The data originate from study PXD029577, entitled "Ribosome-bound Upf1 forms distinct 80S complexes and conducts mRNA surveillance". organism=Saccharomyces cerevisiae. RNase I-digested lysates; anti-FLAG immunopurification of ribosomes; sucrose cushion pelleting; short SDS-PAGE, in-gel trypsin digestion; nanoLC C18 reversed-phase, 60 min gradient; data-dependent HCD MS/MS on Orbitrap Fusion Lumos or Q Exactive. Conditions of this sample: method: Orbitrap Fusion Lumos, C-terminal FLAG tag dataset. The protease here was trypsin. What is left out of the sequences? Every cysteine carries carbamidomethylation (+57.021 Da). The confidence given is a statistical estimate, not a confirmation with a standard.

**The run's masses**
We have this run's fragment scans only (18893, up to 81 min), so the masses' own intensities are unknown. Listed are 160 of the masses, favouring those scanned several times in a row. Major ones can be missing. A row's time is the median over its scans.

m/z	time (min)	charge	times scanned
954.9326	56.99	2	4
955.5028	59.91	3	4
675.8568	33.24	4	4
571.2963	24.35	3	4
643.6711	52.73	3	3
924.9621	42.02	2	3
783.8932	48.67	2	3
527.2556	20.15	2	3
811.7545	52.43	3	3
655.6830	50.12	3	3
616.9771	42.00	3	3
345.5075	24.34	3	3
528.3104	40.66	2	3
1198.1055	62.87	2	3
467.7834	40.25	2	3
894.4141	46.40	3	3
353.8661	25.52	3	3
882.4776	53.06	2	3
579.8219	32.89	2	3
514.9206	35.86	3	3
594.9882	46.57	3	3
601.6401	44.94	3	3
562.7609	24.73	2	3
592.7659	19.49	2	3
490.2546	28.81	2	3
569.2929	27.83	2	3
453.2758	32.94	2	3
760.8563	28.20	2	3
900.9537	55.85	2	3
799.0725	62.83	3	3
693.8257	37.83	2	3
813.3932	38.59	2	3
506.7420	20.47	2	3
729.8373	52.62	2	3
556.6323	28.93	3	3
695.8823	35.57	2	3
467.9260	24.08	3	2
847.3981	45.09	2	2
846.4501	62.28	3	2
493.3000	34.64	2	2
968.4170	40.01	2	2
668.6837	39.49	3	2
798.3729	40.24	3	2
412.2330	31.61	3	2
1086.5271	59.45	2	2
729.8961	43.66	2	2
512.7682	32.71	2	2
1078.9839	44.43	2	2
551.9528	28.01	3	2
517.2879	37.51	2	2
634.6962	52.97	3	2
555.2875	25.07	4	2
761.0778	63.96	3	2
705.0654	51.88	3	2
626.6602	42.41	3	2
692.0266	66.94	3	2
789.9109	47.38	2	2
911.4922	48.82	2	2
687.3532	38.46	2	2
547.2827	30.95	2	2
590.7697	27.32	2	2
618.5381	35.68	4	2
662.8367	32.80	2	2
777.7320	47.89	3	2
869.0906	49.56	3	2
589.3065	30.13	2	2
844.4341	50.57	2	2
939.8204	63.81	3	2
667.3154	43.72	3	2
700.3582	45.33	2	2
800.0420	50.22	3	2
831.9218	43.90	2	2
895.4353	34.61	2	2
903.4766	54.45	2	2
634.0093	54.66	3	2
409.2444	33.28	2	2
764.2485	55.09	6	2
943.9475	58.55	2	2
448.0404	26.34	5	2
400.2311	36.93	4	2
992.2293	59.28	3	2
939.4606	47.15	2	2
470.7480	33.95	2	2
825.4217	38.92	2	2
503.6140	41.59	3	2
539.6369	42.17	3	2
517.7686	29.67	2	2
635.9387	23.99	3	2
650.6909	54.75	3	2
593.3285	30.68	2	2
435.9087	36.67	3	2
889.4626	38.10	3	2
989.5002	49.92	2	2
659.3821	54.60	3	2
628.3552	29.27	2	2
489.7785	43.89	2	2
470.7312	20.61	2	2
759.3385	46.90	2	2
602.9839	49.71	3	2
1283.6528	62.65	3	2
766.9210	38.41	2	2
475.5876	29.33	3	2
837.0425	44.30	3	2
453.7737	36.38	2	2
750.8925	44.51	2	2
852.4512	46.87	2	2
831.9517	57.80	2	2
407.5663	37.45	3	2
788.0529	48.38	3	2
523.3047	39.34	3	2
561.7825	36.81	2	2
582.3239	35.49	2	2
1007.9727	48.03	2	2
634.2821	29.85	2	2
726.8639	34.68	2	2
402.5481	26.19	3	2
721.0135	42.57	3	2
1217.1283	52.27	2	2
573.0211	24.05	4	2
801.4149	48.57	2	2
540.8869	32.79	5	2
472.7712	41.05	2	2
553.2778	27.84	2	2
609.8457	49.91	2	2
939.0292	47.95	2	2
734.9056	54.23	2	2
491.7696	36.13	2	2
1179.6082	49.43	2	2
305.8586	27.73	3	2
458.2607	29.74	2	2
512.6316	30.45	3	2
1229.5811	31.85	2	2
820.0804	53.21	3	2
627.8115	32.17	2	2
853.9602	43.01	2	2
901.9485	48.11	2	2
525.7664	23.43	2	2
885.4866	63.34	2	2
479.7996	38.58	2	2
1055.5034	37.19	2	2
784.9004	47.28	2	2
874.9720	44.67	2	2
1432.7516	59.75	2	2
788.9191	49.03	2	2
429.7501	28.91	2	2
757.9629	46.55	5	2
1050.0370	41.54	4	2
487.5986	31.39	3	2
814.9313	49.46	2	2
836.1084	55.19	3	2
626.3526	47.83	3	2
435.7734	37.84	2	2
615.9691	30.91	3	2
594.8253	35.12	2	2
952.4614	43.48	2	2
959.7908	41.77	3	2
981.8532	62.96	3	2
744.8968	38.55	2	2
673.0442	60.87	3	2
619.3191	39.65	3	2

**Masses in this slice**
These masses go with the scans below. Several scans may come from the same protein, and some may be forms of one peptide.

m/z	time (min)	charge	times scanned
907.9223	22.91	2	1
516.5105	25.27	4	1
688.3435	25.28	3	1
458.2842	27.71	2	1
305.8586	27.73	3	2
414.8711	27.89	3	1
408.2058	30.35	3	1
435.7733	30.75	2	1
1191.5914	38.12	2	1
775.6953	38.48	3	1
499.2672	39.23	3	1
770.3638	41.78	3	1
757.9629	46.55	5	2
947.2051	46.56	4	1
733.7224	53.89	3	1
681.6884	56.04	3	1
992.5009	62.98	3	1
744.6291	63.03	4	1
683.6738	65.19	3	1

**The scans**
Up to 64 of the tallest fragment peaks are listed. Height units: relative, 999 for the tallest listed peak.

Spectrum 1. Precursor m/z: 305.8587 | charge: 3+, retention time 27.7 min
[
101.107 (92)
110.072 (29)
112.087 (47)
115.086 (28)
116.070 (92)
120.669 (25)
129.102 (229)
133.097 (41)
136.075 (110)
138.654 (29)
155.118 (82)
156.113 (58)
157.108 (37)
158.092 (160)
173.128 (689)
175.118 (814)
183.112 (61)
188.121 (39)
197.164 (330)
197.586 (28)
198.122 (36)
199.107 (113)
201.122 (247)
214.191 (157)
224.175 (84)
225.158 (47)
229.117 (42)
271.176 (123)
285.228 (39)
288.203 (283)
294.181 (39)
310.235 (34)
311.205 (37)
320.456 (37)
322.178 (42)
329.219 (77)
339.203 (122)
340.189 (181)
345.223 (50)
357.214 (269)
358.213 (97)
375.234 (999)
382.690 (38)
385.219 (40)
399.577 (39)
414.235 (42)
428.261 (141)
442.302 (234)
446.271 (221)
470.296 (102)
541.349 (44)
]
Potential peptides:
#1 KIDLASIR - near certain, 99%
Source protein: ATP-dependent 6-phosphofructokinase subunit alpha (PFK1, P16861)
Ion assignments:
[
101.107 (92) (a1)
110.072 (29) (unknown)
112.087 (47) (R-NH3 immonium)
115.086 (28) (unknown)
116.070 (92) (unknown)
120.669 (25) (unknown)
129.102 (229) (unknown)
133.097 (41) (unknown)
136.075 (110) (unknown)
138.654 (29) (unknown)
155.118 (82) (unknown)
156.113 (58) (unknown)
157.108 (37) (y1-H2O)
158.092 (160) (y1-NH3)
173.128 (689) (int. SI-CO)
175.118 (814) (y1)
183.112 (61) (int. SI-H2O)
188.121 (39) (y3++)
197.164 (330) (unknown)
197.586 (28) (unknown)
198.122 (36) (unknown)
199.107 (113) (unknown)
201.122 (247) (int. SI)
214.191 (157) (a2)
224.175 (84) (b2-H2O)
225.158 (47) (b2-NH3)
229.117 (42) (int. ID)
271.176 (123) (unknown)
285.228 (39) (unknown)
288.203 (283) (y2)
294.181 (39) (unknown)
310.235 (34) (unknown)
311.205 (37) (unknown)
320.456 (37) (unknown)
322.178 (42) (unknown)
329.219 (77) (a3)
339.203 (122) (b3-H2O)
340.189 (181) (b3-NH3)
345.223 (50) (unknown)
357.214 (269) (b3)
358.213 (97) (unknown)
375.234 (999) (y3)
382.690 (38) (unknown)
385.219 (40) (unknown)
399.577 (39) (unknown)
414.235 (42) (unknown)
428.261 (141) (y4-H2O)
442.302 (234) (a4)
446.271 (221) (y4)
470.296 (102) (b4)
541.349 (44) (y5-H2O)
]

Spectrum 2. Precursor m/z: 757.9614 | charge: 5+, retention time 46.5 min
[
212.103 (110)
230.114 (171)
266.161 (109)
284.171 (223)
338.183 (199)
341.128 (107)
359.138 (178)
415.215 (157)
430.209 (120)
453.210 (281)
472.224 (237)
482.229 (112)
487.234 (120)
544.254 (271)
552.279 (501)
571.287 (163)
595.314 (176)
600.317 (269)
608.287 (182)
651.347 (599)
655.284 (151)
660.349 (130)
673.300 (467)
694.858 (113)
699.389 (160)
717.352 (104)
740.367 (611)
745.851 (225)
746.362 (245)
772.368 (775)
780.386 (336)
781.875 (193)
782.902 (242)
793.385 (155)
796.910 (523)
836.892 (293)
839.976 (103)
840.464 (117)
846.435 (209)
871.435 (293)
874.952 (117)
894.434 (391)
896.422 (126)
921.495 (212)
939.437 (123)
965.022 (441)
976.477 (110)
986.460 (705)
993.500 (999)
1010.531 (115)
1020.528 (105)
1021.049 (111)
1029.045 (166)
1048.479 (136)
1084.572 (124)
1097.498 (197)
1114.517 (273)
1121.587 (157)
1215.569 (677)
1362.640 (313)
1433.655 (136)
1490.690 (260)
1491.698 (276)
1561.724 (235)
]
Potential peptides:
#1 SLHDVVENVKPTCLVGCSTQAGAFTQDVVEEMHK - near certain, 99%
Source protein: NAD-dependent malic enzyme, mitochondrial (MAE1, P36013)
Ion assignments:
[
212.103 (110) (int. TQ-H2O)
230.114 (171) (int. TQ)
266.161 (109) (y2-H2O)
284.171 (223) (y2)
338.183 (199) (b3)
341.128 (107) (int. PTC-H2O)
359.138 (178) (int. PTC)
415.215 (157) (y3)
430.209 (120) (int. CLVG)
453.210 (281) (b4)
472.224 (237) (int. PTCL)
482.229 (112) (unknown)
487.234 (120) (int. KPTC)
544.254 (271) (y4)
552.279 (501) (b5)
571.287 (163) (int. PTCLV)
595.314 (176) (unknown)
600.317 (269) (unknown)
608.287 (182) (y10++)
651.347 (599) (b6)
655.284 (151) (y5-H2O)
660.349 (130) (b12++)
673.300 (467) (y5)
694.858 (113) (unknown)
699.389 (160) (unknown)
717.352 (104) (y12++)
740.367 (611) (b13++)
745.851 (225) (y13++)
746.362 (245) (unknown)
772.368 (775) (y6)
780.386 (336) (b7)
781.875 (193) (unknown)
782.902 (242) (unknown)
793.385 (155) (unknown)
796.910 (523) (b14++)
836.892 (293) (y15-NH3++)
839.976 (103) (unknown)
840.464 (117) (unknown)
846.435 (209) (b15++)
871.435 (293) (y7)
874.952 (117) (b16++)
894.434 (391) (b8)
896.422 (126) (unknown)
921.495 (212) (unknown)
939.437 (123) (y17++)
965.022 (441) (unknown)
976.477 (110) (b9-NH3)
986.460 (705) (y8)
993.500 (999) (b9)
1010.531 (115) (unknown)
1020.528 (105) (unknown)
1021.049 (111) (unknown)
1029.045 (166) (unknown)
1048.479 (136) (unknown)
1084.572 (124) (unknown)
1097.498 (197) (y20++)
1114.517 (273) (y9)
1121.587 (157) (b10)
1215.569 (677) (y10)
1362.640 (313) (y11)
1433.655 (136) (y12)
1490.690 (260) (y13)
1491.698 (276) (y13 isotope)
1561.724 (235) (y14)
]

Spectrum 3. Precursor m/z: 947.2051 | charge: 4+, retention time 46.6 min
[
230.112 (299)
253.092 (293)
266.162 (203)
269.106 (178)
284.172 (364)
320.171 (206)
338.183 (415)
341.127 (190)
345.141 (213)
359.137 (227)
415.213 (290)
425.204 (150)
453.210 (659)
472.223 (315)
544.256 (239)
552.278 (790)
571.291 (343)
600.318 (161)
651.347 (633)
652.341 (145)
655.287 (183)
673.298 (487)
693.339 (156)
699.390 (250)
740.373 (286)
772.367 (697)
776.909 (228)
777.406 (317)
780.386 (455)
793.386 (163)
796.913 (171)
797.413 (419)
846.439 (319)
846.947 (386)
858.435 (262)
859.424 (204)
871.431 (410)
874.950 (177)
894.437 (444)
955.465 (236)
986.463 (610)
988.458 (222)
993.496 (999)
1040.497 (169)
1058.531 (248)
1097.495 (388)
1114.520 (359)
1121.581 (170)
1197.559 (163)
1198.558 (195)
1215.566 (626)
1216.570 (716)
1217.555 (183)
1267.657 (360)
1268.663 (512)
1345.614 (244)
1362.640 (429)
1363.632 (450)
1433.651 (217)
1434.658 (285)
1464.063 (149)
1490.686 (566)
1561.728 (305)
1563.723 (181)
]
The same neutral mass as scan 2, in a different charge state and at about the same time. Recurring here: that scan's y8, y9, y10, y11, y12, y13, y14 and y20++.
Potential peptides:
#1 SLHDVVENVKPTCLVGCSTQAGAFTQDVVEEMHK - near certain, 99%
Source protein: NAD-dependent malic enzyme, mitochondrial (MAE1, P36013)
Ion assignments:
[
230.112 (299) (int. TQ)
253.092 (293) (int. HD)
266.162 (203) (y2-H2O)
269.106 (178) (int. MH)
284.172 (364) (y2)
320.171 (206) (b3-H2O)
338.183 (415) (b3)
341.127 (190) (int. PTC-H2O)
345.141 (213) (int. TQD)
359.137 (227) (int. PTC)
415.213 (290) (y3)
425.204 (150) (unknown)
453.210 (659) (b4)
472.223 (315) (int. PTCL)
544.256 (239) (y4)
552.278 (790) (b5)
571.291 (343) (int. PTCLV)
600.318 (161) (unknown)
651.347 (633) (b6)
652.341 (145) (unknown)
655.287 (183) (y5-H2O)
673.298 (487) (y5)
693.339 (156) (unknown)
699.390 (250) (unknown)
740.373 (286) (b13++)
772.367 (697) (y6)
776.909 (228) (unknown)
777.406 (317) (unknown)
780.386 (455) (b7)
793.386 (163) (unknown)
796.913 (171) (b14++)
797.413 (419) (unknown)
846.439 (319) (b15++)
846.947 (386) (b15++ isotope)
858.435 (262) (unknown)
859.424 (204) (unknown)
871.431 (410) (y7)
874.950 (177) (b16++)
894.437 (444) (b8)
955.465 (236) (unknown)
986.463 (610) (y8)
988.458 (222) (unknown)
993.496 (999) (b9)
1040.497 (169) (b19-NH3++)
1058.531 (248) (unknown)
1097.495 (388) (y20++)
1114.520 (359) (y9)
1121.581 (170) (b10)
1197.559 (163) (y10-H2O)
1198.558 (195) (y10-NH3)
1215.566 (626) (y10)
1216.570 (716) (y10 isotope)
1217.555 (183) (unknown)
1267.657 (360) (unknown)
1268.663 (512) (unknown)
1345.614 (244) (y11-NH3)
1362.640 (429) (y11)
1363.632 (450) (y11 isotope)
1433.651 (217) (y12)
1434.658 (285) (y12 isotope)
1464.063 (149) (unknown)
1490.686 (566) (y13)
1561.728 (305) (y14)
1563.723 (181) (unknown)
]

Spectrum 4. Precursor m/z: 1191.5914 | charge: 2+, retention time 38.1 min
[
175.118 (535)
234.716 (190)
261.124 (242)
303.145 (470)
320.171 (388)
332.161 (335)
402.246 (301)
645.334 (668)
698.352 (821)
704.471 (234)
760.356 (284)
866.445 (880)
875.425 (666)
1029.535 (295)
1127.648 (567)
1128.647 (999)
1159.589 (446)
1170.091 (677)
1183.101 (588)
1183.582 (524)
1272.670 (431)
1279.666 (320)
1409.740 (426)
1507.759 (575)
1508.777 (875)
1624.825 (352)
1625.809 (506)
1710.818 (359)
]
Potential peptides:
#1 YRPETLDEVYGQNEVITTVR - toss-up, 60%
Source protein: Replication factor C subunit 3 (RFC3, P38629), if the peptide is right
Ion assignments:
[
175.118 (535) (y1)
234.716 (190) (unknown)
261.124 (242) (unknown)
303.145 (470) (b2-NH3)
320.171 (388) (b2)
332.161 (335) (unknown)
402.246 (301) (unknown)
645.334 (668) (unknown)
698.352 (821) (unknown)
704.471 (234) (unknown)
760.356 (284) (unknown)
866.445 (880) (unknown)
875.425 (666) (b7)
1029.535 (295) (unknown)
1127.648 (567) (unknown)
1128.647 (999) (unknown)
1159.589 (446) (unknown)
1170.091 (677) (unknown)
1183.101 (588) (parent-NH3++)
1183.582 (524) (unknown)
1272.670 (431) (unknown)
1279.666 (320) (y11)
1409.740 (426) (unknown)
1507.759 (575) (y13)
1508.777 (875) (unknown)
1624.825 (352) (unknown)
1625.809 (506) (unknown)
1710.818 (359) (unknown)
]

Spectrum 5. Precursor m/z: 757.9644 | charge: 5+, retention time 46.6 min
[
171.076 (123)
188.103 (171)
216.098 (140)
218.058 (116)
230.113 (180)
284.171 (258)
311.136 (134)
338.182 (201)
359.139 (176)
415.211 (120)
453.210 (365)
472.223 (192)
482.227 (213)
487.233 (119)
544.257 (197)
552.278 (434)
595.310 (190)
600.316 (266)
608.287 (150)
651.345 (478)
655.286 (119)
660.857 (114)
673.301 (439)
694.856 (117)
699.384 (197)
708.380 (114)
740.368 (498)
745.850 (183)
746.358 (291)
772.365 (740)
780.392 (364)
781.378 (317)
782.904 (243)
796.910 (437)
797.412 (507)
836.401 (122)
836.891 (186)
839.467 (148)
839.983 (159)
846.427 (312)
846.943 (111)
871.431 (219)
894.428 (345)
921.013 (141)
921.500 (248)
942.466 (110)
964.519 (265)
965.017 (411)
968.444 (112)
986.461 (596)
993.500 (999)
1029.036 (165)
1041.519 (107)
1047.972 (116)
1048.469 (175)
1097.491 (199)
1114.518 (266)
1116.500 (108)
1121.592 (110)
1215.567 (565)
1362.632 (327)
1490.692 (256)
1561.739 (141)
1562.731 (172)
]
Same neutral mass as scan 3, in a different charge state and at about the same time. Recurring here: scan 3's y7, y8, y9, y10, y11, y13, y14 and y20++.
Potential peptides:
#1 SLHDVVENVKPTCLVGCSTQAGAFTQDVVEEMHK - near certain, 99%
Source protein: NAD-dependent malic enzyme, mitochondrial (MAE1, P36013)
Ion assignments:
[
171.076 (123) (unknown)
188.103 (171) (unknown)
216.098 (140) (unknown)
218.058 (116) (int. GC)
230.113 (180) (int. TQ)
284.171 (258) (y2)
311.136 (134) (unknown)
338.182 (201) (b3)
359.139 (176) (int. PTC)
415.211 (120) (y3)
453.210 (365) (b4)
472.223 (192) (int. PTCL)
482.227 (213) (unknown)
487.233 (119) (int. KPTC)
544.257 (197) (y4)
552.278 (434) (b5)
595.310 (190) (unknown)
600.316 (266) (unknown)
608.287 (150) (y10++)
651.345 (478) (b6)
655.286 (119) (y5-H2O)
660.857 (114) (unknown)
673.301 (439) (y5)
694.856 (117) (unknown)
699.384 (197) (unknown)
708.380 (114) (unknown)
740.368 (498) (b13++)
745.850 (183) (y13++)
746.358 (291) (y13++ isotope)
772.365 (740) (y6)
780.392 (364) (b7)
781.378 (317) (y14++)
782.904 (243) (unknown)
796.910 (437) (b14++)
797.412 (507) (b14++ isotope)
836.401 (122) (y15-H2O++)
836.891 (186) (y15-NH3++)
839.467 (148) (unknown)
839.983 (159) (unknown)
846.427 (312) (unknown)
846.943 (111) (unknown)
871.431 (219) (y7)
894.428 (345) (b8)
921.013 (141) (unknown)
921.500 (248) (unknown)
942.466 (110) (unknown)
964.519 (265) (unknown)
965.017 (411) (unknown)
968.444 (112) (y8-H2O)
986.461 (596) (y8)
993.500 (999) (b9)
1029.036 (165) (unknown)
1041.519 (107) (unknown)
1047.972 (116) (y19++)
1048.469 (175) (y19++ isotope)
1097.491 (199) (y20++)
1114.518 (266) (y9)
1116.500 (108) (unknown)
1121.592 (110) (b10)
1215.567 (565) (y10)
1362.632 (327) (y11)
1490.692 (256) (y13)
1561.739 (141) (y14)
1562.731 (172) (y14 isotope)
]

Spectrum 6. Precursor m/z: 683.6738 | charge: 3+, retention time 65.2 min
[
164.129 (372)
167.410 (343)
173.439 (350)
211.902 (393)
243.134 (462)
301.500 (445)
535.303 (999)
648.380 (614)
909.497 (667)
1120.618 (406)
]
Potential peptides:
#1 DTEFIELYENFLSTTVK - toss-up, 60%
Source protein: ATP-dependent 6-phosphofructokinase subunit alpha (PFK1, P16861), if the peptide is right
Ion assignments:
[
164.129 (372) (unknown)
167.410 (343) (unknown)
173.439 (350) (unknown)
211.902 (393) (unknown)
243.134 (462) (int. IE)
301.500 (445) (unknown)
535.303 (999) (y5)
648.380 (614) (y6)
909.497 (667) (y8)
1120.618 (406) (unknown)
]

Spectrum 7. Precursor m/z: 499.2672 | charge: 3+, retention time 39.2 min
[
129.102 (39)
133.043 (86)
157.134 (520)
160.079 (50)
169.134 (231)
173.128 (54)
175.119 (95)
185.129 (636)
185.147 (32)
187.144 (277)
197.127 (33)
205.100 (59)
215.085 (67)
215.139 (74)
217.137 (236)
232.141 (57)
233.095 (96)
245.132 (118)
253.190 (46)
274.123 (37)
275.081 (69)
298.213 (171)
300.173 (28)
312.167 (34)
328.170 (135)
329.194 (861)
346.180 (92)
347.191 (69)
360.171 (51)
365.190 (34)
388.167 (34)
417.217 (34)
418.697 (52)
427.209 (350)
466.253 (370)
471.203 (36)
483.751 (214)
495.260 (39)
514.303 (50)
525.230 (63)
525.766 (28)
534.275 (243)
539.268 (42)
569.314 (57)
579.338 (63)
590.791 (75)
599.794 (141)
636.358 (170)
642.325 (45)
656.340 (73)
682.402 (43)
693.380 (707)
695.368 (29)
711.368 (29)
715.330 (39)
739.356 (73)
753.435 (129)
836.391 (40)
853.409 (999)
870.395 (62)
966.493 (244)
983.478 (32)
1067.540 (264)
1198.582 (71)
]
Potential peptides:
#1 LALMTLCGGIHPGR - near certain, 99%
Source protein: NAD-dependent malic enzyme, mitochondrial (MAE1, P36013)
Ion assignments:
[
129.102 (39) (unknown)
133.043 (86) (C(cam) immonium)
157.134 (520) (a2)
160.079 (50) (unknown)
169.134 (231) (unknown)
173.128 (54) (unknown)
175.119 (95) (y1)
185.129 (636) (b2)
185.147 (32) (unknown)
187.144 (277) (int. TL-CO)
197.127 (33) (int. TL-H2O)
205.100 (59) (int. MT-CO)
215.085 (67) (int. MT-H2O)
215.139 (74) (int. TL)
217.137 (236) (int. LM-CO)
232.141 (57) (y2)
233.095 (96) (int. MT)
245.132 (118) (int. LM)
253.190 (46) (unknown)
274.123 (37) (int. LC)
275.081 (69) (int. CGG)
298.213 (171) (b3)
300.173 (28) (unknown)
312.167 (34) (y3-NH3)
328.170 (135) (int. LMT-H2O)
329.194 (861) (y3)
346.180 (92) (int. LMT)
347.191 (69) (y7++)
360.171 (51) (unknown)
365.190 (34) (int. GGIH)
388.167 (34) (int. LCGG)
417.217 (34) (int. ALMT)
418.697 (52) (y8-NH3++)
427.209 (350) (y8++)
466.253 (370) (y4)
471.203 (36) (unknown)
483.751 (214) (y9++)
495.260 (39) (unknown)
514.303 (50) (unknown)
525.230 (63) (unknown)
525.766 (28) (y10-NH3++)
534.275 (243) (y10++)
539.268 (42) (unknown)
569.314 (57) (unknown)
579.338 (63) (y5)
590.791 (75) (y11-H2O++)
599.794 (141) (y11++)
636.358 (170) (y6)
642.325 (45) (unknown)
656.340 (73) (y12++)
682.402 (43) (unknown)
693.380 (707) (y7)
695.368 (29) (unknown)
711.368 (29) (unknown)
715.330 (39) (unknown)
739.356 (73) (unknown)
753.435 (129) (unknown)
836.391 (40) (y8-NH3)
853.409 (999) (y8)
870.395 (62) (unknown)
966.493 (244) (y9)
983.478 (32) (unknown)
1067.540 (264) (y10)
1198.582 (71) (y11)
]

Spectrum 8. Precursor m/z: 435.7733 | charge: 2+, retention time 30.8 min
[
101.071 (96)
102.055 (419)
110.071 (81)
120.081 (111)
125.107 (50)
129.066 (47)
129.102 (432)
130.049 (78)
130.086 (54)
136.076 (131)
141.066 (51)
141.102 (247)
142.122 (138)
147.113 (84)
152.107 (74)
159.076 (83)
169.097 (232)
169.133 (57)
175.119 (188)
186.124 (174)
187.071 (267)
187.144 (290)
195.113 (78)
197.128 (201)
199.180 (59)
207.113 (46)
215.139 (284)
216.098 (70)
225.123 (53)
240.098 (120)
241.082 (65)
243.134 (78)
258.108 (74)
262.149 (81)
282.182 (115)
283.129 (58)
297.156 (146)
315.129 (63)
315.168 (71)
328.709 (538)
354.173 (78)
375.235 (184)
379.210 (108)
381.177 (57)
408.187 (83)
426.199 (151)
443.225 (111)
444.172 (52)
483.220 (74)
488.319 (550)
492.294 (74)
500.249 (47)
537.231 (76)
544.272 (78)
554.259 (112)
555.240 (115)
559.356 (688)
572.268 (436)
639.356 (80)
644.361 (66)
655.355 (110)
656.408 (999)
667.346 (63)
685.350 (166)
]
Potential peptides:
#1 LTPALLSR - near certain, 99%
Source protein: Replication factor C subunit 3 (RFC3, P38629)
Ion assignments:
[
101.071 (96) (unknown)
102.055 (419) (unknown)
110.071 (81) (unknown)
120.081 (111) (unknown)
125.107 (50) (unknown)
129.066 (47) (unknown)
129.102 (432) (unknown)
130.049 (78) (unknown)
130.086 (54) (unknown)
136.076 (131) (unknown)
141.066 (51) (unknown)
141.102 (247) (unknown)
142.122 (138) (unknown)
147.113 (84) (unknown)
152.107 (74) (unknown)
159.076 (83) (unknown)
169.097 (232) (unknown)
169.133 (57) (unknown)
175.119 (188) (y1)
186.124 (174) (unknown)
187.071 (267) (unknown)
187.144 (290) (a2)
195.113 (78) (unknown)
197.128 (201) (b2-H2O)
199.180 (59) (unknown)
207.113 (46) (unknown)
215.139 (284) (b2)
216.098 (70) (unknown)
225.123 (53) (unknown)
240.098 (120) (unknown)
241.082 (65) (unknown)
243.134 (78) (unknown)
258.108 (74) (unknown)
262.149 (81) (y2)
282.182 (115) (int. PAL)
283.129 (58) (unknown)
297.156 (146) (unknown)
315.129 (63) (unknown)
315.168 (71) (unknown)
328.709 (538) (y6++)
354.173 (78) (unknown)
375.235 (184) (y3)
379.210 (108) (unknown)
381.177 (57) (unknown)
408.187 (83) (unknown)
426.199 (151) (unknown)
443.225 (111) (unknown)
444.172 (52) (unknown)
483.220 (74) (unknown)
488.319 (550) (y4)
492.294 (74) (unknown)
500.249 (47) (unknown)
537.231 (76) (unknown)
544.272 (78) (unknown)
554.259 (112) (unknown)
555.240 (115) (unknown)
559.356 (688) (y5)
572.268 (436) (unknown)
639.356 (80) (unknown)
644.361 (66) (unknown)
655.355 (110) (unknown)
656.408 (999) (y6)
667.346 (63) (unknown)
685.350 (166) (unknown)
]

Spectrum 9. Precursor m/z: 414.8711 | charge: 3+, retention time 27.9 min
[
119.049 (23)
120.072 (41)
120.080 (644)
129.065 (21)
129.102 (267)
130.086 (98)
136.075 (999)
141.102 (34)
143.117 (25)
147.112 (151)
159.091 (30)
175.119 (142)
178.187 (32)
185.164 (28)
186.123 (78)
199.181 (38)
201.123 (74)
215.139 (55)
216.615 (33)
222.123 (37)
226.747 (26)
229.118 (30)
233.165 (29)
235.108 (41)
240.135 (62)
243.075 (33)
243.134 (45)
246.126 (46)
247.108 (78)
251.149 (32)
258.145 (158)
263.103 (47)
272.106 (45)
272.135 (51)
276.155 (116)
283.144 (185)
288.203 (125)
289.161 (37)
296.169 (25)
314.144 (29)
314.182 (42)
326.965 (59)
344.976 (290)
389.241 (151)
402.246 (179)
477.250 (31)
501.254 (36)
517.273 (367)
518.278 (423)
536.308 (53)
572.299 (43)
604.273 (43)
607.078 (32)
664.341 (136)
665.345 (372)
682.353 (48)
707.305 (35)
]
Potential peptides:
#1 GKQYDDFLEK - near certain, 99%
Source protein: NAD-dependent malic enzyme, mitochondrial (MAE1, P36013)
Ion assignments:
[
119.049 (23) (unknown)
120.072 (41) (unknown)
120.080 (644) (F immonium)
129.065 (21) (unknown)
129.102 (267) (y1-H2O)
130.086 (98) (y1-NH3)
136.075 (999) (Y immonium)
141.102 (34) (unknown)
143.117 (25) (unknown)
147.112 (151) (y1)
159.091 (30) (unknown)
175.119 (142) (unknown)
178.187 (32) (unknown)
185.164 (28) (unknown)
186.123 (78) (b2)
199.181 (38) (unknown)
201.123 (74) (unknown)
215.139 (55) (int. LE-CO)
216.615 (33) (unknown)
222.123 (37) (unknown)
226.747 (26) (unknown)
229.118 (30) (unknown)
233.165 (29) (unknown)
235.108 (41) (int. DF-CO)
240.135 (62) (unknown)
243.075 (33) (unknown)
243.134 (45) (int. LE)
246.126 (46) (unknown)
247.108 (78) (unknown)
251.149 (32) (unknown)
258.145 (158) (y2-H2O)
263.103 (47) (int. DF)
272.106 (45) (unknown)
272.135 (51) (unknown)
276.155 (116) (y2)
283.144 (185) (unknown)
288.203 (125) (unknown)
289.161 (37) (unknown)
296.169 (25) (b3-H2O)
314.144 (29) (unknown)
314.182 (42) (b3)
326.965 (59) (unknown)
344.976 (290) (unknown)
389.241 (151) (y3)
402.246 (179) (unknown)
477.250 (31) (b4)
501.254 (36) (unknown)
517.273 (367) (unknown)
518.278 (423) (unknown)
536.308 (53) (y4)
572.299 (43) (unknown)
604.273 (43) (unknown)
607.078 (32) (unknown)
664.341 (136) (unknown)
665.345 (372) (unknown)
682.353 (48) (unknown)
707.305 (35) (b6)
]

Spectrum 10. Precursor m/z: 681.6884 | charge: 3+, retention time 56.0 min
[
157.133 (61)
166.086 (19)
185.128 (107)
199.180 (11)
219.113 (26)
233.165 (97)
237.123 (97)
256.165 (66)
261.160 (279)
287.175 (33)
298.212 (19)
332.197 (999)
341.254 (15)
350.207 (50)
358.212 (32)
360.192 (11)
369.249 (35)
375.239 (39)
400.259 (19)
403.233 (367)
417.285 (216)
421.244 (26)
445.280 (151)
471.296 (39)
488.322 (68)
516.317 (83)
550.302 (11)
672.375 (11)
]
Potential peptides:
#1 LIILDEADAMTNAAQNALR - toss-up, 60%
Source protein: Replication factor C subunit 3 (RFC3, P38629), if the peptide is right
Ion assignments:
[
157.133 (61) (unknown)
166.086 (19) (unknown)
185.128 (107) (unknown)
199.180 (11) (a2)
219.113 (26) (unknown)
233.165 (97) (unknown)
237.123 (97) (unknown)
256.165 (66) (unknown)
261.160 (279) (unknown)
287.175 (33) (unknown)
298.212 (19) (unknown)
332.197 (999) (unknown)
341.254 (15) (unknown)
350.207 (50) (unknown)
358.212 (32) (unknown)
360.192 (11) (unknown)
369.249 (35) (unknown)
375.239 (39) (unknown)
400.259 (19) (unknown)
403.233 (367) (unknown)
417.285 (216) (unknown)
421.244 (26) (unknown)
445.280 (151) (unknown)
471.296 (39) (unknown)
488.322 (68) (unknown)
516.317 (83) (unknown)
550.302 (11) (unknown)
672.375 (11) (y6)
]

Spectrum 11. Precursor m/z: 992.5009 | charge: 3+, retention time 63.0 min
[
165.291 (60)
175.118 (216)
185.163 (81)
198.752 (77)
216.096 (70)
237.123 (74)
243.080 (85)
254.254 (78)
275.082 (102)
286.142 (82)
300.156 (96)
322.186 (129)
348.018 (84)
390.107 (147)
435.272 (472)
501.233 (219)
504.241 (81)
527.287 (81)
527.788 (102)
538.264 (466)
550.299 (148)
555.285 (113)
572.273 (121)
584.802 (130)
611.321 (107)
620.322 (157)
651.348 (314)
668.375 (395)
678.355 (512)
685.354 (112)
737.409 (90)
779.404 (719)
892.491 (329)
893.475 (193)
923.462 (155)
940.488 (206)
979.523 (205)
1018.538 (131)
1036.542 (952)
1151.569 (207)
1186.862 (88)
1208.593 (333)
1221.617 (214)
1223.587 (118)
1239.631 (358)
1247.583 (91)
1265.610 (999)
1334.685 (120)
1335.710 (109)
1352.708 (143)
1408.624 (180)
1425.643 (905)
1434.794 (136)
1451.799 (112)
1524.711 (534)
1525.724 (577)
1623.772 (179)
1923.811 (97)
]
Potential peptides:
#1 QAAGNLISQGIDALVVCGGDGSLTGADLFR - near certain, 99%
Source protein: ATP-dependent 6-phosphofructokinase subunit alpha (PFK1, P16861)
Ion assignments:
[
165.291 (60) (unknown)
175.118 (216) (y1)
185.163 (81) (unknown)
198.752 (77) (unknown)
216.096 (70) (int. SQ)
237.123 (74) (unknown)
243.080 (85) (unknown)
254.254 (78) (unknown)
275.082 (102) (int. CGG)
286.142 (82) (int. GID)
300.156 (96) (int. IDA)
322.186 (129) (y2)
348.018 (84) (unknown)
390.107 (147) (int. CGGD)
435.272 (472) (y3)
501.233 (219) (unknown)
504.241 (81) (unknown)
527.287 (81) (unknown)
527.788 (102) (unknown)
538.264 (466) (b6-NH3)
550.299 (148) (y4)
555.285 (113) (b6)
572.273 (121) (unknown)
584.802 (130) (unknown)
611.321 (107) (unknown)
620.322 (157) (unknown)
651.348 (314) (b7-NH3)
668.375 (395) (b7)
678.355 (512) (y6)
685.354 (112) (unknown)
737.409 (90) (unknown)
779.404 (719) (y7)
892.491 (329) (y8)
893.475 (193) (unknown)
923.462 (155) (b10-NH3)
940.488 (206) (b10)
979.523 (205) (y9)
1018.538 (131) (y10-H2O)
1036.542 (952) (y10)
1151.569 (207) (y11)
1186.862 (88) (unknown)
1208.593 (333) (y12)
1221.617 (214) (b13-H2O)
1223.587 (118) (unknown)
1239.631 (358) (b13)
1247.583 (91) (unknown)
1265.610 (999) (y13)
1334.685 (120) (unknown)
1335.710 (109) (unknown)
1352.708 (143) (b14)
1408.624 (180) (y14-NH3)
1425.643 (905) (y14)
1434.794 (136) (unknown)
1451.799 (112) (b15)
1524.711 (534) (y15)
1525.724 (577) (y15 isotope)
1623.772 (179) (y16)
1923.811 (97) (unknown)
]

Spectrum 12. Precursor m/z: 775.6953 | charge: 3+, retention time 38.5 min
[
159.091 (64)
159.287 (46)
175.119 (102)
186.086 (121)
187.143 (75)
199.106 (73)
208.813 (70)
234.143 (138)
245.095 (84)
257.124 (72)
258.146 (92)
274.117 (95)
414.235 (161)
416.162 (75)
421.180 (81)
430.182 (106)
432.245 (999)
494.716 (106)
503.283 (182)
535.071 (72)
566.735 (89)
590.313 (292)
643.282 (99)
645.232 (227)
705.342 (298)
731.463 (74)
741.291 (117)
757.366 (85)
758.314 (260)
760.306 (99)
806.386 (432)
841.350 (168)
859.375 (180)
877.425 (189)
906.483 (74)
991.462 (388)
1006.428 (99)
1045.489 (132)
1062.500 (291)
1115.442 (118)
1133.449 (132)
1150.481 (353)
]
Potential peptides:
#1 DPM[Oxidation]GNNITFSGLANATDSAPTSK - near certain, 99%
Source protein: ATP-dependent 6-phosphofructokinase subunit alpha (PFK1, P16861)
Ion assignments:
[
159.091 (64) (unknown)
159.287 (46) (unknown)
175.119 (102) (unknown)
186.086 (121) (int. AN)
187.143 (75) (unknown)
199.106 (73) (int. PT)
208.813 (70) (unknown)
234.143 (138) (y2)
245.095 (84) (int. PM[Oxidation])
257.124 (72) (int. ANA)
258.146 (92) (int. SGL)
274.117 (95) (unknown)
414.235 (161) (y4-H2O)
416.162 (75) (int. PM[Oxidation]GN)
421.180 (81) (unknown)
430.182 (106) (unknown)
432.245 (999) (y4)
494.716 (106) (unknown)
503.283 (182) (y5)
535.071 (72) (unknown)
566.735 (89) (unknown)
590.313 (292) (y6)
643.282 (99) (int. PM[Oxidation]GNNI)
645.232 (227) (b6)
705.342 (298) (y7)
731.463 (74) (unknown)
741.291 (117) (b7-NH3)
757.366 (85) (unknown)
758.314 (260) (b7)
760.306 (99) (unknown)
806.386 (432) (y8)
841.350 (168) (b8-H2O)
859.375 (180) (unknown)
877.425 (189) (y9)
906.483 (74) (unknown)
991.462 (388) (y10)
1006.428 (99) (b9)
1045.489 (132) (y11-NH3)
1062.500 (291) (y11)
1115.442 (118) (unknown)
1133.449 (132) (b11-NH3)
1150.481 (353) (b11)
]

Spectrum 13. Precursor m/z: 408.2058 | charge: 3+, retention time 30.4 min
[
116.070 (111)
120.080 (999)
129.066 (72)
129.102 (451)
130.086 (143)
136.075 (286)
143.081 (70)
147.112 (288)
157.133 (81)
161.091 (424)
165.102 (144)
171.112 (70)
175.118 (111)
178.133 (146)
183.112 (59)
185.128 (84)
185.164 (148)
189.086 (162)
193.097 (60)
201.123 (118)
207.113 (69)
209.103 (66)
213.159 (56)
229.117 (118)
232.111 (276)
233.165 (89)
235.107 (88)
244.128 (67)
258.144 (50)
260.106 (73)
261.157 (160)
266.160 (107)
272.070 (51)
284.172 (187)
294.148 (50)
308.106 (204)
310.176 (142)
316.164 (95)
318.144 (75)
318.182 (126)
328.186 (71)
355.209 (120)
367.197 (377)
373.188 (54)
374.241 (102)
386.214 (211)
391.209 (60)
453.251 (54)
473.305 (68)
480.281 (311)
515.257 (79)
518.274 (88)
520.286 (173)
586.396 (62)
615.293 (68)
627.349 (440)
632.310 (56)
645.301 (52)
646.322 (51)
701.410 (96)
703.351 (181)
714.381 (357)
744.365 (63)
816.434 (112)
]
Potential peptides:
#1 FCVLANYAHK - near certain, 99%
Source protein: Replication factor C subunit 3 (RFC3, P38629)
Ion assignments:
[
116.070 (111) (unknown)
120.080 (999) (F immonium)
129.066 (72) (unknown)
129.102 (451) (y1-H2O)
130.086 (143) (y1-NH3)
136.075 (286) (Y immonium)
143.081 (70) (unknown)
147.112 (288) (y1)
157.133 (81) (unknown)
161.091 (424) (unknown)
165.102 (144) (unknown)
171.112 (70) (unknown)
175.118 (111) (unknown)
178.133 (146) (unknown)
183.112 (59) (unknown)
185.128 (84) (unknown)
185.164 (148) (unknown)
189.086 (162) (unknown)
193.097 (60) (unknown)
201.123 (118) (unknown)
207.113 (69) (unknown)
209.103 (66) (unknown)
213.159 (56) (unknown)
229.117 (118) (unknown)
232.111 (276) (unknown)
233.165 (89) (unknown)
235.107 (88) (unknown)
244.128 (67) (unknown)
258.144 (50) (unknown)
260.106 (73) (unknown)
261.157 (160) (unknown)
266.160 (107) (y2-H2O)
272.070 (51) (unknown)
284.172 (187) (y2)
294.148 (50) (unknown)
308.106 (204) (b2)
310.176 (142) (unknown)
316.164 (95) (unknown)
318.144 (75) (unknown)
318.182 (126) (unknown)
328.186 (71) (unknown)
355.209 (120) (y3)
367.197 (377) (unknown)
373.188 (54) (int. CVL)
374.241 (102) (unknown)
386.214 (211) (unknown)
391.209 (60) (unknown)
453.251 (54) (unknown)
473.305 (68) (unknown)
480.281 (311) (unknown)
515.257 (79) (unknown)
518.274 (88) (y4)
520.286 (173) (unknown)
586.396 (62) (unknown)
615.293 (68) (y5-NH3)
627.349 (440) (unknown)
632.310 (56) (y5)
645.301 (52) (unknown)
646.322 (51) (unknown)
701.410 (96) (unknown)
703.351 (181) (y6)
714.381 (357) (unknown)
744.365 (63) (unknown)
816.434 (112) (y7)
]

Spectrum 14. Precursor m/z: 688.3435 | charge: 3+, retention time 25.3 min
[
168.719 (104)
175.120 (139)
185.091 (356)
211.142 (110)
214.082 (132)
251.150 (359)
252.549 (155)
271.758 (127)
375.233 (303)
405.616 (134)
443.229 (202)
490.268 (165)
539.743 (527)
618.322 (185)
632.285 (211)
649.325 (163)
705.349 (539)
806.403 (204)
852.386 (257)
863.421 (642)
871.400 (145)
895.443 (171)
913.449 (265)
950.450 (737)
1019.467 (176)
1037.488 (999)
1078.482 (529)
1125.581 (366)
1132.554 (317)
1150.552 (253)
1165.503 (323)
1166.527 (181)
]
Potential peptides:
#1 FKHGENSLLSSGTSQDSLR - near certain, 99%
Source protein: ATP-dependent 6-phosphofructokinase subunit alpha (PFK1, P16861)
Ion assignments:
[
168.719 (104) (unknown)
175.120 (139) (y1)
185.091 (356) (unknown)
211.142 (110) (unknown)
214.082 (132) (unknown)
251.150 (359) (unknown)
252.549 (155) (unknown)
271.758 (127) (unknown)
375.233 (303) (y3)
405.616 (134) (unknown)
443.229 (202) (unknown)
490.268 (165) (y4)
539.743 (527) (unknown)
618.322 (185) (y5)
632.285 (211) (unknown)
649.325 (163) (unknown)
705.349 (539) (y6)
806.403 (204) (y7)
852.386 (257) (unknown)
863.421 (642) (y8)
871.400 (145) (unknown)
895.443 (171) (b8-H2O)
913.449 (265) (b8)
950.450 (737) (y9)
1019.467 (176) (y10-H2O)
1037.488 (999) (y10)
1078.482 (529) (unknown)
1125.581 (366) (unknown)
1132.554 (317) (y11-H2O)
1150.552 (253) (y11)
1165.503 (323) (unknown)
1166.527 (181) (unknown)
]

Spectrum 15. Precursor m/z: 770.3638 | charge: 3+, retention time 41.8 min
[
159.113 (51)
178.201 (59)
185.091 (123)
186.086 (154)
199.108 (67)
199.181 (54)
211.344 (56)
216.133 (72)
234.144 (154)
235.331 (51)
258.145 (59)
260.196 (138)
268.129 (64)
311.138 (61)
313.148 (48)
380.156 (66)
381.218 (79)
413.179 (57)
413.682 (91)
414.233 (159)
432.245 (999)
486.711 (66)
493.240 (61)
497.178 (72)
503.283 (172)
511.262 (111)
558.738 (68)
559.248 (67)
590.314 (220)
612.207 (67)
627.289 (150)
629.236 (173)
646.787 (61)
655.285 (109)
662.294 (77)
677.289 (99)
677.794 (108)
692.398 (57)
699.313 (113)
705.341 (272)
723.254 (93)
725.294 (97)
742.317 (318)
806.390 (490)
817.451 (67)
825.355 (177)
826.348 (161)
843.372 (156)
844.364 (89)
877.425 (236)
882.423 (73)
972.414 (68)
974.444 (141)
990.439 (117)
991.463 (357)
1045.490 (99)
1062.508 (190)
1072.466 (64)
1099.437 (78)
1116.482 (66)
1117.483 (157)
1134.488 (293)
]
Compared with scan 12, the neutral mass is about 15.99 Da lighter. Shared peaks include scan 12's y4, y5, y6, y7, y8, y9, y10 and y11. Shifted by that mass: scan 12's b6 to 629.236, b7 to 742.317, b9 to 990.439, b11 to 1134.488.
Potential peptides:
#1 DPMGNNITFSGLANATDSAPTSK - near certain, 99%
Source protein: ATP-dependent 6-phosphofructokinase subunit alpha (PFK1, P16861)
Ion assignments:
[
159.113 (51) (unknown)
178.201 (59) (unknown)
185.091 (123) (a2)
186.086 (154) (int. AN)
199.108 (67) (int. PT)
199.181 (54) (unknown)
211.344 (56) (unknown)
216.133 (72) (y2-H2O)
234.144 (154) (y2)
235.331 (51) (unknown)
258.145 (59) (int. SGL)
260.196 (138) (unknown)
268.129 (64) (unknown)
311.138 (61) (unknown)
313.148 (48) (unknown)
380.156 (66) (unknown)
381.218 (79) (unknown)
413.179 (57) (unknown)
413.682 (91) (unknown)
414.233 (159) (y4-H2O)
432.245 (999) (y4)
486.711 (66) (unknown)
493.240 (61) (unknown)
497.178 (72) (b5-H2O)
503.283 (172) (y5)
511.262 (111) (unknown)
558.738 (68) (unknown)
559.248 (67) (unknown)
590.314 (220) (y6)
612.207 (67) (b6-NH3)
627.289 (150) (int. PMGNNI)
629.236 (173) (b6)
646.787 (61) (unknown)
655.285 (109) (unknown)
662.294 (77) (unknown)
677.289 (99) (unknown)
677.794 (108) (unknown)
692.398 (57) (unknown)
699.313 (113) (unknown)
705.341 (272) (y7)
723.254 (93) (unknown)
725.294 (97) (b7-NH3)
742.317 (318) (b7)
806.390 (490) (y8)
817.451 (67) (unknown)
825.355 (177) (b8-H2O)
826.348 (161) (b8-NH3)
843.372 (156) (b8)
844.364 (89) (unknown)
877.425 (236) (y9)
882.423 (73) (unknown)
972.414 (68) (b9-H2O)
974.444 (141) (y10-NH3)
990.439 (117) (b9)
991.463 (357) (y10)
1045.490 (99) (y11-NH3)
1062.508 (190) (y11)
1072.466 (64) (unknown)
1099.437 (78) (unknown)
1116.482 (66) (b11-H2O)
1117.483 (157) (unknown)
1134.488 (293) (b11)
]

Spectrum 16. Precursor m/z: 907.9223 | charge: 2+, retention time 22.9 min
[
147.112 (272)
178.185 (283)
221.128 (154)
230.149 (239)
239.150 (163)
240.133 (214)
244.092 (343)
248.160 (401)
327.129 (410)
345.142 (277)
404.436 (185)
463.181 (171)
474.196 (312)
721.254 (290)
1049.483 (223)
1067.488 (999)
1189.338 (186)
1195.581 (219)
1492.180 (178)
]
Potential peptides:
#1 ENTFQKPYSDEEVTK - very likely, 90%
Source protein: NAD-dependent malic enzyme, mitochondrial (MAE1, P36013)
Ion assignments:
[
147.112 (272) (y1)
178.185 (283) (unknown)
221.128 (154) (unknown)
230.149 (239) (y2-H2O)
239.150 (163) (unknown)
240.133 (214) (unknown)
244.092 (343) (b2)
248.160 (401) (y2)
327.129 (410) (b3-H2O)
345.142 (277) (b3)
404.436 (185) (unknown)
463.181 (171) (int. PYSD)
474.196 (312) (b4-H2O)
721.254 (290) (unknown)
1049.483 (223) (y9-H2O)
1067.488 (999) (y9)
1189.338 (186) (unknown)
1195.581 (219) (y10)
1492.180 (178) (unknown)
]

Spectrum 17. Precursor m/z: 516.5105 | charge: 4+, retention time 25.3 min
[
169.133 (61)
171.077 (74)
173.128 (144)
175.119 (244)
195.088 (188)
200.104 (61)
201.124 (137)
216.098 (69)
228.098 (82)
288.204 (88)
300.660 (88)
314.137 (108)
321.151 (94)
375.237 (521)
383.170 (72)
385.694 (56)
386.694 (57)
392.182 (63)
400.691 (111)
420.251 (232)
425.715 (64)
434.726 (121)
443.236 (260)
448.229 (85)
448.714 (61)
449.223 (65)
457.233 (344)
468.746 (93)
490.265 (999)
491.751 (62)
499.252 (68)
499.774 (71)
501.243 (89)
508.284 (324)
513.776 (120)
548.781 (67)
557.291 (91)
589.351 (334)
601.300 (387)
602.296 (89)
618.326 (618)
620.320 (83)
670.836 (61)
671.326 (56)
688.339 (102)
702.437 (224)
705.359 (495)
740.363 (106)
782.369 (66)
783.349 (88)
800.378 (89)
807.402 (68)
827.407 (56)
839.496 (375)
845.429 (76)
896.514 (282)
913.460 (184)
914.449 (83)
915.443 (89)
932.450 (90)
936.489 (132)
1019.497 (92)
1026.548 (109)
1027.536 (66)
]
The same neutral mass as scan 14, in a different charge state and at about the same time. The peaks in common include that scan's b8, y1, y3, y4, y5 and y6.
Potential peptides:
#1 FKHGENSLLSSGTSQDSLR - near certain, 99%
Source protein: ATP-dependent 6-phosphofructokinase subunit alpha (PFK1, P16861)
Ion assignments:
[
169.133 (61) (unknown)
171.077 (74) (unknown)
173.128 (144) (int. SL-CO)
175.119 (244) (y1)
195.088 (188) (int. HG)
200.104 (61) (unknown)
201.124 (137) (int. SL)
216.098 (69) (int. SQ)
228.098 (82) (unknown)
288.204 (88) (y2)
300.660 (88) (y5-H2O++)
314.137 (108) (unknown)
321.151 (94) (unknown)
375.237 (521) (y3)
383.170 (72) (unknown)
385.694 (56) (unknown)
386.694 (57) (unknown)
392.182 (63) (b7-NH3++)
400.691 (111) (b7++)
420.251 (232) (unknown)
425.715 (64) (unknown)
434.726 (121) (unknown)
443.236 (260) (unknown)
448.229 (85) (b8-H2O++)
448.714 (61) (unknown)
449.223 (65) (unknown)
457.233 (344) (b8++)
468.746 (93) (unknown)
490.265 (999) (y4)
491.751 (62) (unknown)
499.252 (68) (unknown)
499.774 (71) (unknown)
501.243 (89) (unknown)
508.284 (324) (unknown)
513.776 (120) (b9++)
548.781 (67) (b10-NH3++)
557.291 (91) (b10++)
589.351 (334) (unknown)
601.300 (387) (y5-NH3)
602.296 (89) (unknown)
618.326 (618) (y5)
620.320 (83) (b12-H2O++)
670.836 (61) (b13-H2O++)
671.326 (56) (b13-NH3++)
688.339 (102) (unknown)
702.437 (224) (unknown)
705.359 (495) (y6)
740.363 (106) (unknown)
782.369 (66) (b7-H2O)
783.349 (88) (b7-NH3)
800.378 (89) (b7)
807.402 (68) (unknown)
827.407 (56) (unknown)
839.496 (375) (unknown)
845.429 (76) (unknown)
896.514 (282) (unknown)
913.460 (184) (b8)
914.449 (83) (unknown)
915.443 (89) (unknown)
932.450 (90) (y9-H2O)
936.489 (132) (unknown)
1019.497 (92) (unknown)
1026.548 (109) (b9)
1027.536 (66) (unknown)
]

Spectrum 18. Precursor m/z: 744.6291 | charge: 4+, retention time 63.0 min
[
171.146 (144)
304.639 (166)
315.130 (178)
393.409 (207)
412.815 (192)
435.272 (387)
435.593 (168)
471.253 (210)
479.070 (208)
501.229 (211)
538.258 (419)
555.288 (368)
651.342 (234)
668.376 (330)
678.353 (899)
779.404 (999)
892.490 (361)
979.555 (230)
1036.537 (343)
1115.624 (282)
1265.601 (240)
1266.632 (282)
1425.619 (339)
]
Same neutral mass as scan 11, at another charge and at about the same time. The peaks in common include that scan's b7, y3, y6, y7, y8, y10, y13 and y14.
Potential peptides:
#1 QAAGNLISQGIDALVVCGGDGSLTGADLFR - very likely, 90%
Source protein: ATP-dependent 6-phosphofructokinase subunit alpha (PFK1, P16861)
Ion assignments:
[
171.146 (144) (unknown)
304.639 (166) (unknown)
315.130 (178) (unknown)
393.409 (207) (unknown)
412.815 (192) (unknown)
435.272 (387) (y3)
435.593 (168) (unknown)
471.253 (210) (unknown)
479.070 (208) (unknown)
501.229 (211) (unknown)
538.258 (419) (b6-NH3)
555.288 (368) (b6)
651.342 (234) (b7-NH3)
668.376 (330) (b7)
678.353 (899) (y6)
779.404 (999) (y7)
892.490 (361) (y8)
979.555 (230) (unknown)
1036.537 (343) (y10)
1115.624 (282) (unknown)
1265.601 (240) (y13)
1266.632 (282) (unknown)
1425.619 (339) (y14)
]

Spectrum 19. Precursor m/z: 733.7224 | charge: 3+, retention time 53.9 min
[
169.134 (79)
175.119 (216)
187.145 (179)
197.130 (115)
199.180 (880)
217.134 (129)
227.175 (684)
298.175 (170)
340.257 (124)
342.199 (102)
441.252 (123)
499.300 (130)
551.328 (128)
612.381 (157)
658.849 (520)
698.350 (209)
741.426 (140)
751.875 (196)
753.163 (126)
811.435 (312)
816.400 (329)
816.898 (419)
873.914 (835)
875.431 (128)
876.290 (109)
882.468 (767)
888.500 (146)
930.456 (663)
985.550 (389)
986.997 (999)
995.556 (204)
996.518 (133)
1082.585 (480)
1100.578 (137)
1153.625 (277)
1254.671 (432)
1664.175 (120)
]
Potential peptides:
#1 LIILDEADAMTNAAQNALRR - very likely, 90%
Source protein: Replication factor C subunit 3 (RFC3, P38629)
Ion assignments:
[
169.134 (79) (unknown)
175.119 (216) (y1)
187.145 (179) (unknown)
197.130 (115) (unknown)
199.180 (880) (a2)
217.134 (129) (unknown)
227.175 (684) (b2)
298.175 (170) (unknown)
340.257 (124) (b3)
342.199 (102) (unknown)
441.252 (123) (unknown)
499.300 (130) (unknown)
551.328 (128) (unknown)
612.381 (157) (unknown)
658.849 (520) (y12++)
698.350 (209) (unknown)
741.426 (140) (unknown)
751.875 (196) (y14++)
753.163 (126) (unknown)
811.435 (312) (unknown)
816.400 (329) (y15++)
816.898 (419) (y15++ isotope)
873.914 (835) (y16++)
875.431 (128) (unknown)
876.290 (109) (unknown)
882.468 (767) (unknown)
888.500 (146) (unknown)
930.456 (663) (y17++)
985.550 (389) (unknown)
986.997 (999) (y18++)
995.556 (204) (unknown)
996.518 (133) (unknown)
1082.585 (480) (unknown)
1100.578 (137) (unknown)
1153.625 (277) (unknown)
1254.671 (432) (unknown)
1664.175 (120) (unknown)
]

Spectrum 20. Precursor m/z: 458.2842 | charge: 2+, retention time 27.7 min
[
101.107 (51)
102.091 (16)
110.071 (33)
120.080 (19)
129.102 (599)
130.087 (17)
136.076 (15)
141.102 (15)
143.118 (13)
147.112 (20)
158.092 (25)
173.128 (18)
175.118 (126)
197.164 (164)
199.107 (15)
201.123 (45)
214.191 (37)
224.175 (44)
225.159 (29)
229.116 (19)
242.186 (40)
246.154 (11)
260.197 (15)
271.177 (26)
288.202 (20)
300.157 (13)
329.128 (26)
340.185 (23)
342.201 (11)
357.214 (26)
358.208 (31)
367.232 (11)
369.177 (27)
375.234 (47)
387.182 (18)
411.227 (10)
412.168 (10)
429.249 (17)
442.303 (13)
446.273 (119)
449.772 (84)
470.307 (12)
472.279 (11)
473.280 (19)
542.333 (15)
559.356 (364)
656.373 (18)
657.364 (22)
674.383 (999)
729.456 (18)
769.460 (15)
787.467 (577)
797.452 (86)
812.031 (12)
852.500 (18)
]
The same neutral mass as scan 1, at another charge and at about the same time. Shared peaks include scan 1's b3, y1, y2, y3 and y4.
Potential peptides:
#1 KIDLASIR - near certain, 99%
Source protein: ATP-dependent 6-phosphofructokinase subunit alpha (PFK1, P16861)
Ion assignments:
[
101.107 (51) (a1)
102.091 (16) (unknown)
110.071 (33) (unknown)
120.080 (19) (unknown)
129.102 (599) (unknown)
130.087 (17) (unknown)
136.076 (15) (unknown)
141.102 (15) (unknown)
143.118 (13) (unknown)
147.112 (20) (unknown)
158.092 (25) (y1-NH3)
173.128 (18) (int. SI-CO)
175.118 (126) (y1)
197.164 (164) (unknown)
199.107 (15) (unknown)
201.123 (45) (int. SI)
214.191 (37) (a2)
224.175 (44) (b2-H2O)
225.159 (29) (b2-NH3)
229.116 (19) (int. ID)
242.186 (40) (b2)
246.154 (11) (unknown)
260.197 (15) (unknown)
271.177 (26) (y2-NH3)
288.202 (20) (y2)
300.157 (13) (int. DLA)
329.128 (26) (unknown)
340.185 (23) (b3-NH3)
342.201 (11) (int. IDL)
357.214 (26) (b3)
358.208 (31) (y3-NH3)
367.232 (11) (unknown)
369.177 (27) (unknown)
375.234 (47) (y3)
387.182 (18) (unknown)
411.227 (10) (unknown)
412.168 (10) (unknown)
429.249 (17) (y4-NH3)
442.303 (13) (unknown)
446.273 (119) (y4)
449.772 (84) (parent-NH3++)
470.307 (12) (unknown)
472.279 (11) (unknown)
473.280 (19) (unknown)
542.333 (15) (y5-NH3)
559.356 (364) (y5)
656.373 (18) (y6-H2O)
657.364 (22) (unknown)
674.383 (999) (y6)
729.456 (18) (unknown)
769.460 (15) (y7-H2O)
787.467 (577) (y7)
797.452 (86) (unknown)
812.031 (12) (unknown)
852.500 (18) (unknown)
]

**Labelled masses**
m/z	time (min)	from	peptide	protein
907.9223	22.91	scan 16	ENTFQKPYSDEEVTK	MAE1
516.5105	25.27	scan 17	FKHGENSLLSSGTSQDSLR	PFK1
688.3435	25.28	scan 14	FKHGENSLLSSGTSQDSLR	PFK1
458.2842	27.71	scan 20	KIDLASIR	PFK1
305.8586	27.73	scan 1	KIDLASIR	PFK1
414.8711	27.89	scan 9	GKQYDDFLEK	MAE1
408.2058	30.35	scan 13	FCVLANYAHK	RFC3
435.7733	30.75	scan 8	LTPALLSR	RFC3
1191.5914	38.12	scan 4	YRPETLDEVYGQNEVITTVR (uncertain)	RFC3, if the peptide is right
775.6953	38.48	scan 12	DPM[Oxidation]GNNITFSGLANATDSAPTSK	PFK1
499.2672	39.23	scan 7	LALMTLCGGIHPGR	MAE1
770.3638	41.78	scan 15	DPMGNNITFSGLANATDSAPTSK	PFK1
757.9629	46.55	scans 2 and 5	SLHDVVENVKPTCLVGCSTQAGAFTQDVVEEMHK	MAE1
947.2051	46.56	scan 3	SLHDVVENVKPTCLVGCSTQAGAFTQDVVEEMHK	MAE1
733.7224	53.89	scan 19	LIILDEADAMTNAAQNALRR	RFC3
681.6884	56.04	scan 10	LIILDEADAMTNAAQNALR (uncertain)	RFC3, if the peptide is right
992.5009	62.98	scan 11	QAAGNLISQGIDALVVCGGDGSLTGADLFR	PFK1
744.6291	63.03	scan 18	QAAGNLISQGIDALVVCGGDGSLTGADLFR	PFK1
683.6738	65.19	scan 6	DTEFIELYENFLSTTVK (uncertain)	PFK1, if the peptide is right

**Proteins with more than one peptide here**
- Scans 1, 11, 12, 14, 15, 17, 18 and 20: 4 peptides of ATP-dependent 6-phosphofructokinase subunit alpha (PFK1, P16861). These scans cover residues 44-62, 149-171, 290-319 and 793-800 of its 987 residues. Scan 6 may belong here too.
- Scans 2, 3, 5, 7, 9 and 16: 4 peptides of NAD-dependent malic enzyme, mitochondrial (MAE1, P36013). These scans cover residues 53-67, 260-273, 304-313 and 454-487 of its 669 residues.
- Scans 8, 13 and 19: 3 peptides of Replication factor C subunit 3 (RFC3, P38629). These scans cover residues 113-132 and 143-160 of its 340 residues. Scans 4 and 10 may belong here too.